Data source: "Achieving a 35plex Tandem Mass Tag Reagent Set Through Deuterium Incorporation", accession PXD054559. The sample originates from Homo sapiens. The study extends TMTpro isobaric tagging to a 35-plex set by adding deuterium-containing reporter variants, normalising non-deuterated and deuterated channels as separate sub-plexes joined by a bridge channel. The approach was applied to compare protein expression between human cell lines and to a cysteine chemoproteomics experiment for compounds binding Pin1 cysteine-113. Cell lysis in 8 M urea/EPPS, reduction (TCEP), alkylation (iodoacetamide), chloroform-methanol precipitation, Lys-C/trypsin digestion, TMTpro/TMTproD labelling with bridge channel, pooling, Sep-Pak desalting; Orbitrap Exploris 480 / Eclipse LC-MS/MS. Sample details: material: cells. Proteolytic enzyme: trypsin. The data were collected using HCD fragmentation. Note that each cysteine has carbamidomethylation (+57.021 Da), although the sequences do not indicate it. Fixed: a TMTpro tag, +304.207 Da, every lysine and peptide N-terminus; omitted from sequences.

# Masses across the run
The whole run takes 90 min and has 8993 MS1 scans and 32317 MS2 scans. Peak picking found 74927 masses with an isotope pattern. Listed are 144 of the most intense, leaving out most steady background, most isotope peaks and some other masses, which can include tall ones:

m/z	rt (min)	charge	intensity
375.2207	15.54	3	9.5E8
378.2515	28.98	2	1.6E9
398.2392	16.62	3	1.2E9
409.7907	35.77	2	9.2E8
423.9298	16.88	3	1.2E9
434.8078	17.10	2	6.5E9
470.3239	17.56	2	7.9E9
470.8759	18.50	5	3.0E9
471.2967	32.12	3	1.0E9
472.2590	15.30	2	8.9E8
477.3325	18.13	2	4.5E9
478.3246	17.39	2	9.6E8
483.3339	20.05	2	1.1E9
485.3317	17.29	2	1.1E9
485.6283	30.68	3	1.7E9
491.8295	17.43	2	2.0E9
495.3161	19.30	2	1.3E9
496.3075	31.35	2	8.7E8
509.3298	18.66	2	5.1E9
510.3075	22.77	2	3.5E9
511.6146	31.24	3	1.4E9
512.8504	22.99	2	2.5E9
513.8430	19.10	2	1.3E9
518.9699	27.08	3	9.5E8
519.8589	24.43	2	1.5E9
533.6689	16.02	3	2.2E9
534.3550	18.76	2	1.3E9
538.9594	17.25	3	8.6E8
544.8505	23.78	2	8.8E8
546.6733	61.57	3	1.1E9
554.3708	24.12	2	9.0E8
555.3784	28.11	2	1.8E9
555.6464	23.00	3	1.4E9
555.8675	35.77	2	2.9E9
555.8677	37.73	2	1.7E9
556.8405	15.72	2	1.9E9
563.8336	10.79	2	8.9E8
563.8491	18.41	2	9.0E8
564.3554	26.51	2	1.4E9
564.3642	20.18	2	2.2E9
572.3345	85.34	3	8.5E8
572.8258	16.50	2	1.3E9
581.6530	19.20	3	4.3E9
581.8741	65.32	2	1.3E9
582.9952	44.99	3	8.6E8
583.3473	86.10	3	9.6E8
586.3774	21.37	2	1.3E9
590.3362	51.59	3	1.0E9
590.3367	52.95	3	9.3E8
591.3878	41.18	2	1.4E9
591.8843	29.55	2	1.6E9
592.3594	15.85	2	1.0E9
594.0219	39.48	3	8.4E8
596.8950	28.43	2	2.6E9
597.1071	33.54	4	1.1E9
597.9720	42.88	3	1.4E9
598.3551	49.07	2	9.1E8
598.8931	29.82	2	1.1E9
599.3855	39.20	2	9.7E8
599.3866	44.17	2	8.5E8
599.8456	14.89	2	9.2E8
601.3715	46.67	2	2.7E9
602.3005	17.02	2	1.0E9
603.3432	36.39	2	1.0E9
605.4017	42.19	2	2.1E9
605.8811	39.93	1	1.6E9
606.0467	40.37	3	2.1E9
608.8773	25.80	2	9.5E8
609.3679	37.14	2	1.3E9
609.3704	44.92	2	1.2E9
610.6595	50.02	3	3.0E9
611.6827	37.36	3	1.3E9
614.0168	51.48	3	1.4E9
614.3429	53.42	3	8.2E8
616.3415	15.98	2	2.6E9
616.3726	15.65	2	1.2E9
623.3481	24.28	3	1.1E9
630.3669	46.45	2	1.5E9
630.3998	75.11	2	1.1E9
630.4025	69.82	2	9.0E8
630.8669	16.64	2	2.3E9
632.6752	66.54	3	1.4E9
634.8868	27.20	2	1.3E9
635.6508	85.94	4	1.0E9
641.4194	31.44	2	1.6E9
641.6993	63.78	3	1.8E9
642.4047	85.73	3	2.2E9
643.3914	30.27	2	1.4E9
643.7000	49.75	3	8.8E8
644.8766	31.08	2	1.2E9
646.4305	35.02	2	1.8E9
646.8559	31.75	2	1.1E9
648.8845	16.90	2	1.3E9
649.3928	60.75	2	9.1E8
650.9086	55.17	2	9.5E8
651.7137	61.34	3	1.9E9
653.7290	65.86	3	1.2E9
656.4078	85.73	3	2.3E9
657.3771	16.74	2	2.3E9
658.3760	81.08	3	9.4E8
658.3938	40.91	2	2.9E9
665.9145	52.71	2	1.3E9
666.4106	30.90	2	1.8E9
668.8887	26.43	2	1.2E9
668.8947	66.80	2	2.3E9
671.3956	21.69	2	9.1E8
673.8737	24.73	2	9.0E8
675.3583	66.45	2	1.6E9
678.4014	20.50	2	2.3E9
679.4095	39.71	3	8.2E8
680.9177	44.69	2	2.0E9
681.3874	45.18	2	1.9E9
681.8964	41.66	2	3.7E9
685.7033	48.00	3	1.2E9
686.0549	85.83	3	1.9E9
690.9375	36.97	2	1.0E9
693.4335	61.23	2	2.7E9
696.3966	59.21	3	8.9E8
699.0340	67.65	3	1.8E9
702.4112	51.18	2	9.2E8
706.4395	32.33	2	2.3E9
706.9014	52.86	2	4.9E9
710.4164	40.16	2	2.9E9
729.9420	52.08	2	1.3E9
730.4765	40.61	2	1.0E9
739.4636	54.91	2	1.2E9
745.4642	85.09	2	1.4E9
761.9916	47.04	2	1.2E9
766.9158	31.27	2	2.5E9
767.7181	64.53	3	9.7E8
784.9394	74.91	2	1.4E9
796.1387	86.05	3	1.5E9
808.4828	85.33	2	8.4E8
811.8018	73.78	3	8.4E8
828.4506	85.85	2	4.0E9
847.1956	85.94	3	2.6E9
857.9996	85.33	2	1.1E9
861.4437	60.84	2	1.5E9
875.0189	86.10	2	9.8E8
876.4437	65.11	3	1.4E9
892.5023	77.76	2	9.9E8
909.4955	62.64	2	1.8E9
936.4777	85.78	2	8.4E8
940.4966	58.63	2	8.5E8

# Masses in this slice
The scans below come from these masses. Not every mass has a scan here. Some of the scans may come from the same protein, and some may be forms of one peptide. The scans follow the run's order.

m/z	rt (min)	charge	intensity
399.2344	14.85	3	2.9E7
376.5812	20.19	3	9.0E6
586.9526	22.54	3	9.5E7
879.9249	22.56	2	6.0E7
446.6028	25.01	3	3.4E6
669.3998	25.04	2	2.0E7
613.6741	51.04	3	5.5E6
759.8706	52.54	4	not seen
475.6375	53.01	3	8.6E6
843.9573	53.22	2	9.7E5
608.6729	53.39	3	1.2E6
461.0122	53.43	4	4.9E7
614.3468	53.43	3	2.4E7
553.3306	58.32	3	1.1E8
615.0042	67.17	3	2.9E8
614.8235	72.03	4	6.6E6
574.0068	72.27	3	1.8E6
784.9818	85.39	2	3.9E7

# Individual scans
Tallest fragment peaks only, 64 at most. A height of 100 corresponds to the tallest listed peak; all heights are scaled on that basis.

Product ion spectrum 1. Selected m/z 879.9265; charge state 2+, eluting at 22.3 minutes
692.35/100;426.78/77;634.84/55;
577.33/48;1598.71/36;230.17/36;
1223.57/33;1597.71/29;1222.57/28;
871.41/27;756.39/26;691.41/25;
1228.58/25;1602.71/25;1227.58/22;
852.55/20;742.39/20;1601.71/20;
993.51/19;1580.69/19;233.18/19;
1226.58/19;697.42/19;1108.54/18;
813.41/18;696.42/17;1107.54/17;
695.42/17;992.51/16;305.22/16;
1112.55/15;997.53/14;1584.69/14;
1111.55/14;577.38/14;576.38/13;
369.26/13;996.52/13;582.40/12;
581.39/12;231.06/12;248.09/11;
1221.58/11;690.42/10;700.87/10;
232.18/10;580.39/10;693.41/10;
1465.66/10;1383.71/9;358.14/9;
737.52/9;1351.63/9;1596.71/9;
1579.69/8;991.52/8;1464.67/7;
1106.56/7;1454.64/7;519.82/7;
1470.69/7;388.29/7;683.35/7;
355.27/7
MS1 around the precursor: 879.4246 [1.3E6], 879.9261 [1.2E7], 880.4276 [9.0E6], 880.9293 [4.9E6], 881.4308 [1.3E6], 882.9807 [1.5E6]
Peptide call: KDWDDDQND
Estimated probability: 99%
Identified fragments: {"b_6(2+)": 692.35, "b_5(2+)": 634.84, "b_4(2+)": 577.33, "p-NH3(2+)": 871.41, "b_7(2+)": 756.39, "b_2": 852.55, "b_8(2+)": 813.41, "tag ion": 305.22, "y_2-NH3": 231.06, "y_2": 248.09, "b_6": 1383.71, "y_3-H2O": 358.14, "b_1": 737.52, "b_6-H2O(2+)": 683.35}

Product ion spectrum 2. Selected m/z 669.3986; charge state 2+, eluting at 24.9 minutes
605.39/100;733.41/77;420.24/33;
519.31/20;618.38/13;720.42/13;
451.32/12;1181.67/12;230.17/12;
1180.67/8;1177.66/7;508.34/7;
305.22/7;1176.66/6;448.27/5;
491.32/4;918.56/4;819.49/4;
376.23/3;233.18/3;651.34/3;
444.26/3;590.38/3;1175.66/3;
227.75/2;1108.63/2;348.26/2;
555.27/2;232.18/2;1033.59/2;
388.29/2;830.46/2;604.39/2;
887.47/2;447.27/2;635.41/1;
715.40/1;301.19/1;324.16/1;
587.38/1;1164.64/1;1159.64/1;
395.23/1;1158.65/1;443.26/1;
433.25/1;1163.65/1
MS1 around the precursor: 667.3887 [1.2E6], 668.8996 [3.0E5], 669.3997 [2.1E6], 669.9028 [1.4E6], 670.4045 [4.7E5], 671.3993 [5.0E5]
Peptide call: DVVDPGK
Estimated probability: 99%
Identified fragments: {"y_3": 605.39, "b_4": 733.41, "b_1": 420.24, "b_2": 519.31, "b_3": 618.38, "y_4": 720.42, "y_1": 451.32, "y_2": 508.34, "tag ion": 305.22, "a_2": 491.32, "y_6": 918.56, "y_5": 819.49, "a_3": 590.38, "b_5": 830.46, "b_6": 887.47, "b_4-H2O": 715.40, "y_3-H2O": 587.38}

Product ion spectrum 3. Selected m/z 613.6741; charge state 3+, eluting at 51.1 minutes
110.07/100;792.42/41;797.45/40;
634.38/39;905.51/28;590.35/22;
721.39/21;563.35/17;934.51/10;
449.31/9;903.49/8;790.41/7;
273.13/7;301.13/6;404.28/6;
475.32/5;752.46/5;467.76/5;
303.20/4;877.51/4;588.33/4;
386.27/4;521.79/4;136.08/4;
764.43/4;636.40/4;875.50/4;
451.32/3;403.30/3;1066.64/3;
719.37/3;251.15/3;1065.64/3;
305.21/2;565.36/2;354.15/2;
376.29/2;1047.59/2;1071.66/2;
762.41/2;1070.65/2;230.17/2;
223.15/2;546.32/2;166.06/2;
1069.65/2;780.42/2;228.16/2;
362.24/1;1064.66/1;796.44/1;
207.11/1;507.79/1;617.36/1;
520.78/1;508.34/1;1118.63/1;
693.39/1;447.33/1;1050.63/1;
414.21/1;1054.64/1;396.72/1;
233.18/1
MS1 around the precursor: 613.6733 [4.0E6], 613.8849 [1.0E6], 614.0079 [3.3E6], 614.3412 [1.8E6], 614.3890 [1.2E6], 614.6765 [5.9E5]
Peptide call: VAD[-18.0106]M[+15.9949]ALHYANK
Estimated probability: 45%
Other possibilities: another sequence or form (prob. 55%)
Identified fragments: {"immonium H": 110.07, "b_6": 903.49, "b_5": 790.41, "b_1": 404.28, "b_2": 475.32, "immonium Y": 136.08, "y_3": 636.40, "a_6": 875.50, "y_1": 451.32, "b_4": 719.37, "tag ion": 305.21, "y_2": 565.36, "a_1": 376.29, "a_5": 762.41, "b_7(2+)": 520.78, "a_2": 447.33, "int(LHY)": 414.21}

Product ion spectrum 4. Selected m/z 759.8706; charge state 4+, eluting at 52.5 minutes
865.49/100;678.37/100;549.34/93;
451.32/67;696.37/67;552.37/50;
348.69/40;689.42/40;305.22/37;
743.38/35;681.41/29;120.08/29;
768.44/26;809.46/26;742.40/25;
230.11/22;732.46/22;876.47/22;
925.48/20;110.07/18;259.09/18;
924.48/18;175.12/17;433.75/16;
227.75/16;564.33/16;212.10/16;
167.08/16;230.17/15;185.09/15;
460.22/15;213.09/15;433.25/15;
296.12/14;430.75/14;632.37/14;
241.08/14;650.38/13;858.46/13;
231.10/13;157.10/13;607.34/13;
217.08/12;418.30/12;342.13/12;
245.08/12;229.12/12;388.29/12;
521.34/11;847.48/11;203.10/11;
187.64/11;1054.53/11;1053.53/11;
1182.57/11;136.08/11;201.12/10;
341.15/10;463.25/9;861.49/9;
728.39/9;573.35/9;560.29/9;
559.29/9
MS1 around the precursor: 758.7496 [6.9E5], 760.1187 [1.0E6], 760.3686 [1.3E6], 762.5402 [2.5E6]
Peptide call: PFM[+15.9949]LDEEGDTQTEETQPSETK
Estimated probability: 99%
Identified fragments: {"y_5": 865.49, "b_2": 549.34, "y_1": 451.32, "b_3": 696.37, "y_2": 552.37, "tag ion": 305.22, "y_3": 681.41, "immonium F": 120.08, "y_4": 768.44, "b_4": 809.46, "b_5 M+1": 925.48, "b_5": 924.48, "y_5(2+)": 433.25, "b_3-CH4SO": 632.37, "a_2": 521.34, "y_5-H2O": 847.48, "b_6 M+1": 1054.53, "b_6": 1053.53, "b_7": 1182.57}

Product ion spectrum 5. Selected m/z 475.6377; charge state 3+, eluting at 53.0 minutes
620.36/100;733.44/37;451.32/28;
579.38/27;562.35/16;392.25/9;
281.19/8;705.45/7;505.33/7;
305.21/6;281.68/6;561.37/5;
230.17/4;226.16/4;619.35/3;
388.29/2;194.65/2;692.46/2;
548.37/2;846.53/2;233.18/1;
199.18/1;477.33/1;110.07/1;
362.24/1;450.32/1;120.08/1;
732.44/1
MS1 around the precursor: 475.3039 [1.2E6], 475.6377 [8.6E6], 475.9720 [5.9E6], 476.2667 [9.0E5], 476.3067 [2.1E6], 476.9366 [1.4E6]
Peptide call: SIDLIQK
Estimated probability: 60%
Other possibilities: SIDLLQK (prob. 30%); SIDILQK (prob. 5%)
Identified fragments, taking the likeliest candidate: {"b_3": 620.36, "b_4": 733.44, "y_1": 451.32, "y_2": 579.38, "y_2-NH3": 562.35, "b_1": 392.25, "a_4": 705.45, "b_2": 505.33, "tag ion": 305.21, "y_2-NH3(2+)": 281.68, "y_2-H2O": 561.37, "y_1(2+)": 226.16, "y_3": 692.46, "b_5": 846.53, "a_2": 477.33}

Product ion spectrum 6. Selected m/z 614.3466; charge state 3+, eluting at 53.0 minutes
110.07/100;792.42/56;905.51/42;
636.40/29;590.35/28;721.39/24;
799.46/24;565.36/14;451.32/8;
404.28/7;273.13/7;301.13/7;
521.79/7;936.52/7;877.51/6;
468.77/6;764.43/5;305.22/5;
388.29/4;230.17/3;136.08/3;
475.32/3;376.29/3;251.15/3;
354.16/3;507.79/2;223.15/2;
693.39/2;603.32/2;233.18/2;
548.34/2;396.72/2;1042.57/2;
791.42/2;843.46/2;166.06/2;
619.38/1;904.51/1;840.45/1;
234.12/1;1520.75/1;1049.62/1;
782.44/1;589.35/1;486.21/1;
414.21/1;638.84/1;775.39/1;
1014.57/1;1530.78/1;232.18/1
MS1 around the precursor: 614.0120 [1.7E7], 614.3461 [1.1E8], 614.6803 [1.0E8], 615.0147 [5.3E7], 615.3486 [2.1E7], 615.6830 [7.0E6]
Peptide call: VADMALHYANK
Estimated probability: 99%
Identified fragments: {"immonium H": 110.07, "b_5": 792.42, "b_6": 905.51, "y_3": 636.40, "b_3": 590.35, "b_4": 721.39, "y_4": 799.46, "y_2": 565.36, "y_1": 451.32, "b_1": 404.28, "int(HY-CO)": 273.13, "int(HY)": 301.13, "b_7(2+)": 521.79, "y_5": 936.52, "a_6": 877.51, "y_5(2+)": 468.77, "a_5": 764.43, "tag ion": 305.22, "immonium Y": 136.08, "b_2": 475.32, "a_1": 376.29, "int(LH)": 251.15, "int(LH-CO)": 223.15, "a_4": 693.39, "b_8(2+)": 603.32, "y_2-NH3": 548.34, "b_7": 1042.57, "y_3-NH3": 619.38, "y_4-NH3": 782.44, "int(HYAN)": 486.21, "int(LHY)": 414.21, "b_9(2+)": 638.84, "a_7": 1014.57}

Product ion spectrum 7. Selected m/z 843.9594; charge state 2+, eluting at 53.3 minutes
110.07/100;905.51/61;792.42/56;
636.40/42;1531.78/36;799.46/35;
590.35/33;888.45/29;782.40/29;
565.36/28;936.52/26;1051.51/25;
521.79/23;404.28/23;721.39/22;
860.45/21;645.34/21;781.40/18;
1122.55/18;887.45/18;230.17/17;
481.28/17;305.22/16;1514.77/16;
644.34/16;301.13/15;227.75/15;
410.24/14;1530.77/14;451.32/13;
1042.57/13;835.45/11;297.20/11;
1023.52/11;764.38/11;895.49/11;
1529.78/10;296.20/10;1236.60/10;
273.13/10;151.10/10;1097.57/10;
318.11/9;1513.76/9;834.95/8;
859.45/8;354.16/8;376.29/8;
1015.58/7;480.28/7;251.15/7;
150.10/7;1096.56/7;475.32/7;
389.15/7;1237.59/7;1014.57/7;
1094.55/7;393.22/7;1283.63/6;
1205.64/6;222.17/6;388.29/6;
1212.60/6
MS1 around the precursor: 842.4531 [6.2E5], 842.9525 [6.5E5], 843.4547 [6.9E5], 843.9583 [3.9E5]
Against scan 6, the neutral mass is about 154.11 Da lighter. The peaks in common include that scan's y_1, y_2, y_3, y_4 and y_5. Shifted by that mass: scan 6's b_7 to 888.45 (b_5 here).
Peptide call: DM[+15.9949]ALHYANK
Estimated probability: 98%
Identified fragments: {"immonium H": 110.07, "y_3": 636.40, "y_4": 799.46, "b_5": 888.45, "y_2": 565.36, "y_5": 936.52, "b_6": 1051.51, "b_7": 1122.55, "tag ion": 305.22, "y_1": 451.32, "p-NH3(2+)": 835.45, "a_6": 1023.52, "b_8": 1236.60, "p-H2O(2+)": 834.95, "a_7": 1094.55}

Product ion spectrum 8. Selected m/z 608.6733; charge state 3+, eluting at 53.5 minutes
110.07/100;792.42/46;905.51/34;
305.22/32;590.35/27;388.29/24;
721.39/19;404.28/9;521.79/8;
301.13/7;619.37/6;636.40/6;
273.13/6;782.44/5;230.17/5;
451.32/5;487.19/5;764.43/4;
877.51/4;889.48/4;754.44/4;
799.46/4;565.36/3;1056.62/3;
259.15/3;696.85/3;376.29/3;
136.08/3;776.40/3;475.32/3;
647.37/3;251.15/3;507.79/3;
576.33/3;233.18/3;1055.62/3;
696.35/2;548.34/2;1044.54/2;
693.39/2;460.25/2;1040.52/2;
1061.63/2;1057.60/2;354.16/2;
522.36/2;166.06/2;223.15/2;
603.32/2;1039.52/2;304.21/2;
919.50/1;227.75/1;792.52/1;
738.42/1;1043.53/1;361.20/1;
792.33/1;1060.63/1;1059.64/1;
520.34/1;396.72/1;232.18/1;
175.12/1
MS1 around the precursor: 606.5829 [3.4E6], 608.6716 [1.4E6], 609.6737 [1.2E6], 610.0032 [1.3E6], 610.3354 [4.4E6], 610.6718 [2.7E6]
Peptide call: VADMALHYAN[-17.0265]K
Estimated probability: 45%
Other possibilities: another sequence or form (prob. 55%)
Identified fragments: {"immonium H": 110.07, "b_5": 792.42, "b_6": 905.51, "tag ion": 305.22, "b_3": 590.35, "b_4": 721.39, "b_1": 404.28, "b_7(2+)": 521.79, "int(HY)": 301.13, "y_3": 619.37, "int(HY-CO)": 273.13, "y_4": 782.44, "y_1": 451.32, "y_4-H2O": 764.43, "a_6": 877.51, "a_1": 376.29, "immonium Y": 136.08, "b_2": 475.32, "int(LH)": 251.15, "y_2": 548.34, "a_4": 693.39, "y_5(2+)": 460.25, "int(LH-CO)": 223.15, "b_8(2+)": 603.32, "y_5": 919.50}

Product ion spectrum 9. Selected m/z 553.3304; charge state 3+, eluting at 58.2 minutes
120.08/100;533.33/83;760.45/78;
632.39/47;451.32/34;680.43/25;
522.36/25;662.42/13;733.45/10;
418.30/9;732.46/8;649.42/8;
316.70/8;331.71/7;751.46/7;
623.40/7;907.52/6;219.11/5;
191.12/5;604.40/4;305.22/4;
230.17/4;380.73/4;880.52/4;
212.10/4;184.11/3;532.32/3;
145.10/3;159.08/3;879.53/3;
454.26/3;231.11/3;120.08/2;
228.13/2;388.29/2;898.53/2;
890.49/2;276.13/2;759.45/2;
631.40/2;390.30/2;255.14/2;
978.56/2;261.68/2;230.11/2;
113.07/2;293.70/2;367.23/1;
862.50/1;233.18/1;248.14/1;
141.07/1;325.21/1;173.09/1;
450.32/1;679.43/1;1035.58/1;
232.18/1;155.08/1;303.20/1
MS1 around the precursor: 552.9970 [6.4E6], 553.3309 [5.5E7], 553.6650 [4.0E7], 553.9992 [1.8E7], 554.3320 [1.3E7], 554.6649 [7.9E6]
Peptide call: LDVQFAGTAK
Estimated probability: 99%
Identified fragments: {"immonium F": 120.08, "b_2": 533.33, "b_4": 760.45, "b_3": 632.39, "y_1": 451.32, "y_4": 680.43, "y_2": 522.36, "y_4-H2O": 662.42, "y_5-H2O": 733.45, "b_1": 418.30, "a_4": 732.46, "y_4-H2O(2+)": 331.71, "y_5": 751.46, "y_3": 623.40, "b_5": 907.52, "int(FA)": 219.11, "int(FA-CO)": 191.12, "a_3": 604.40, "tag ion": 305.22, "y_6-H2O": 880.52, "int(AGT-H2O)": 212.10, "int(TA-CO)": 145.10, "int(GT)": 159.08, "a_5": 879.53, "int(VQ)": 228.13, "y_6": 898.53, "b_5-NH3": 890.49, "int(QF)": 276.13, "a_1": 390.30, "b_6": 978.56, "y_2(2+)": 261.68, "int(AGT)": 230.11, "y_5-H2O(2+)": 367.23, "int(QF-CO)": 248.14, "int(GT-H2O)": 141.07, "int(TA)": 173.09, "b_7": 1035.58, "int(TA-H2O)": 155.08, "y_3-H2O(2+)": 303.20}

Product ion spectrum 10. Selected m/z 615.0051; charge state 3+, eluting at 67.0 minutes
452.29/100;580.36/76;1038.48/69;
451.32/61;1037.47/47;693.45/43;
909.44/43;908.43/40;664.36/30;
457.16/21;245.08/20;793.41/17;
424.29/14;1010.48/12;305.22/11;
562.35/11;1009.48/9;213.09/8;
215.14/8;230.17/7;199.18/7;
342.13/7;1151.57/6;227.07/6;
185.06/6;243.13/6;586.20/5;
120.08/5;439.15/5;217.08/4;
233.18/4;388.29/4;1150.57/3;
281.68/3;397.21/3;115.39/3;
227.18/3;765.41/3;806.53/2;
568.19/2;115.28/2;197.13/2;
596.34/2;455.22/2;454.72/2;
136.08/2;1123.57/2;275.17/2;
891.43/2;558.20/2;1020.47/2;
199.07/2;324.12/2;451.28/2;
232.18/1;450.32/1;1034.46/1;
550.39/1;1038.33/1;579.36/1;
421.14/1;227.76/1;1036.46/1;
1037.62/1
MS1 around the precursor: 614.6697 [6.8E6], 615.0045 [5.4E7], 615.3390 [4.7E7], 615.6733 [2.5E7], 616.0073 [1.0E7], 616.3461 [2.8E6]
Peptide call: FPDEDEILEK
Estimated probability: 99%
Identified fragments: {"b_1": 452.29, "y_2": 580.36, "y_1": 451.32, "b_6": 1037.47, "y_3": 693.45, "b_5 M+1": 909.44, "b_5": 908.43, "b_3": 664.36, "int(PDED)": 457.16, "int(DE)": 245.08, "b_4": 793.41, "a_1": 424.29, "tag ion": 305.22, "y_2-H2O": 562.35, "a_6": 1009.48, "int(PD)": 213.09, "int(EI-CO)": 215.14, "int(IL-CO)": 199.18, "int(PDE)": 342.13, "int(DE-H2O)": 227.07, "int(EI)": 243.13, "int(PDEDE)": 586.20, "immonium F": 120.08, "int(DE-CO)": 217.08, "b_7": 1150.57, "y_2-H2O(2+)": 281.68, "int(IL)": 227.18, "a_4": 765.41, "y_4": 806.53, "int(PDE-H2O)": 324.12}

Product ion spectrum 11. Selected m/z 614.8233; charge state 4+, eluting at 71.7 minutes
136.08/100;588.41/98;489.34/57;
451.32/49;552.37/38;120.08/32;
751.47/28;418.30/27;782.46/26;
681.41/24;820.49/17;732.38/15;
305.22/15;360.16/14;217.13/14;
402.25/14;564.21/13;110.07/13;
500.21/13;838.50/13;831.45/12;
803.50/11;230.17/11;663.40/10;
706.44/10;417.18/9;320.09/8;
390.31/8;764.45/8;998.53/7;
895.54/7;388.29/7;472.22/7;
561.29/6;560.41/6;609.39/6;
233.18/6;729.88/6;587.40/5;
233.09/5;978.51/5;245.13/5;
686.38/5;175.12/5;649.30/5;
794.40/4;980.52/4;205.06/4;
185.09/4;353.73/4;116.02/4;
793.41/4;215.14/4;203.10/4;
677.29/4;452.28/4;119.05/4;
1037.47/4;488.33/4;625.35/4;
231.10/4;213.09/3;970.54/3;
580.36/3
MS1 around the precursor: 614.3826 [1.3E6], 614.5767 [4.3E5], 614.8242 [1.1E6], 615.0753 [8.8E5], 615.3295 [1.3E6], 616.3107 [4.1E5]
Peptide call: IAVYSCPFDGM[+15.9949]ITETK
Estimated probability: 99%
Identified fragments: {"immonium Y": 136.08, "b_3": 588.41, "b_2": 489.34, "y_1": 451.32, "y_2": 552.37, "immonium F": 120.08, "b_4": 751.47, "b_1": 418.30, "y_4": 782.46, "y_3": 681.41, "b_5-H2O": 820.49, "tag ion": 305.22, "int(PFD)": 360.16, "int(PF-CO)": 217.13, "int(PFDGM[+15.9949])": 564.21, "b_5": 838.50, "y_3-H2O": 663.40, "int(PFDG)": 417.18, "int(DGM[+15.9949])": 320.09, "a_1": 390.31, "y_4-H2O": 764.45, "b_6": 998.53, "y_5": 895.54, "a_3": 560.41, "y_10(2+)": 729.88, "int(PF)": 245.13, "b_6-H2O": 980.52, "int(GM[+15.9949])": 205.06, "int(IT)": 215.14, "int(TE-CO)": 203.10, "int(PFDGM[+15.9949]I)": 677.29, "int(TE)": 231.10, "int(TE-H2O)": 213.09, "a_6": 970.54}

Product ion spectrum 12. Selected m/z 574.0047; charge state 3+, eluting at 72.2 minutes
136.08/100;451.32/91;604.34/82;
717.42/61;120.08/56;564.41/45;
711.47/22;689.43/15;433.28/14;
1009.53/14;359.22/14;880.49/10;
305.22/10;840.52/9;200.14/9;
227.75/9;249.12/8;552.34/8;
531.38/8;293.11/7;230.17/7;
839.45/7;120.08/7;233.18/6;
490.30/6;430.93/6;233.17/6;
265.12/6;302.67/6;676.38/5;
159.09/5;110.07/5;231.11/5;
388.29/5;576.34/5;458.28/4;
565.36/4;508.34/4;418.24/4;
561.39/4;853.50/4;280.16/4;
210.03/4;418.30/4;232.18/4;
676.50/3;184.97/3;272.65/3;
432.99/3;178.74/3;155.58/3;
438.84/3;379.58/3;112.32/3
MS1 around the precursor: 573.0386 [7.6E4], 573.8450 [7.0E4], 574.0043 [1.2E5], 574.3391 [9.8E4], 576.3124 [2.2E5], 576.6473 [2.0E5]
Peptide call: QGNLYEFLK
Estimated probability: 99%
Identified fragments: {"immonium Y": 136.08, "y_1": 451.32, "b_3": 604.34, "b_4": 717.42, "immonium F": 120.08, "y_2": 564.41, "y_3": 711.47, "a_4": 689.43, "b_1": 433.28, "b_6": 1009.53, "b_5": 880.49, "tag ion": 305.22, "y_4": 840.52, "int(YE)": 293.11, "b_2": 490.30, "int(YE-CO)": 265.12, "a_3": 576.34}

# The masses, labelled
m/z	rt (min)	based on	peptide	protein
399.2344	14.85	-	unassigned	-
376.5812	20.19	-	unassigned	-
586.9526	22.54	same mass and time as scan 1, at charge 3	KDWDDDQND	CCT8
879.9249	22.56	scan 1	KDWDDDQND	CCT8
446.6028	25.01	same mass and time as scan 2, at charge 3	DVVDPGK	FLNC
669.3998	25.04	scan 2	DVVDPGK	FLNC
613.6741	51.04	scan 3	VAD[-18.0106]M[+15.9949]ALHYANK (only a guess)	CCT8, if the peptide is right
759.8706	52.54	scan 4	PFM[+15.9949]LDEEGDTQTEETQPSETK	EIF2S2
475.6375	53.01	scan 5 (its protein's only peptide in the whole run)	SIDLIQK (I or L uncertain)	PCYT1A (or a close relative) (rests on one peptide)
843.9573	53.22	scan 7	DM[+15.9949]ALHYANK	CCT8
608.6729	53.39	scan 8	VADMALHYAN[-17.0265]K (only a guess)	CCT8, if the peptide is right
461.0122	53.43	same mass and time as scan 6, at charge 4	VADMALHYANK	CCT8
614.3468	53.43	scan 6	VADMALHYANK	CCT8
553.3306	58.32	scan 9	LDVQFAGTAK	FLNC
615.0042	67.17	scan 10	FPDEDEILEK	EIF2S2
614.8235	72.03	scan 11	IAVYSCPFDGM[+15.9949]ITETK	CCT8
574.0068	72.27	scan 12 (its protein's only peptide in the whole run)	QGNLYEFLK	NT5DC3 (rests on one peptide)
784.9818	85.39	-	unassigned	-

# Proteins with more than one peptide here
- Scans 1, 6, 7 and 11: 4 peptides of T-complex protein 1 subunit theta (CCT8, P50990). These scans cover residues 239-254, 297-307 and 540-548 of its 548 residues. Scans 3 and 8 may belong here too.
- Scans 2 and 9: 2 peptides of Filamin-C (FLNC, Q14315). These scans cover residues 902-911 and 1439-1445 of its 2725 residues.
- Scans 4 and 10: 2 peptides of Eukaryotic translation initiation factor 2 subunit 2 (EIF2S2, P20042). These scans cover residues 22-42 and 133-142 of its 333 residues.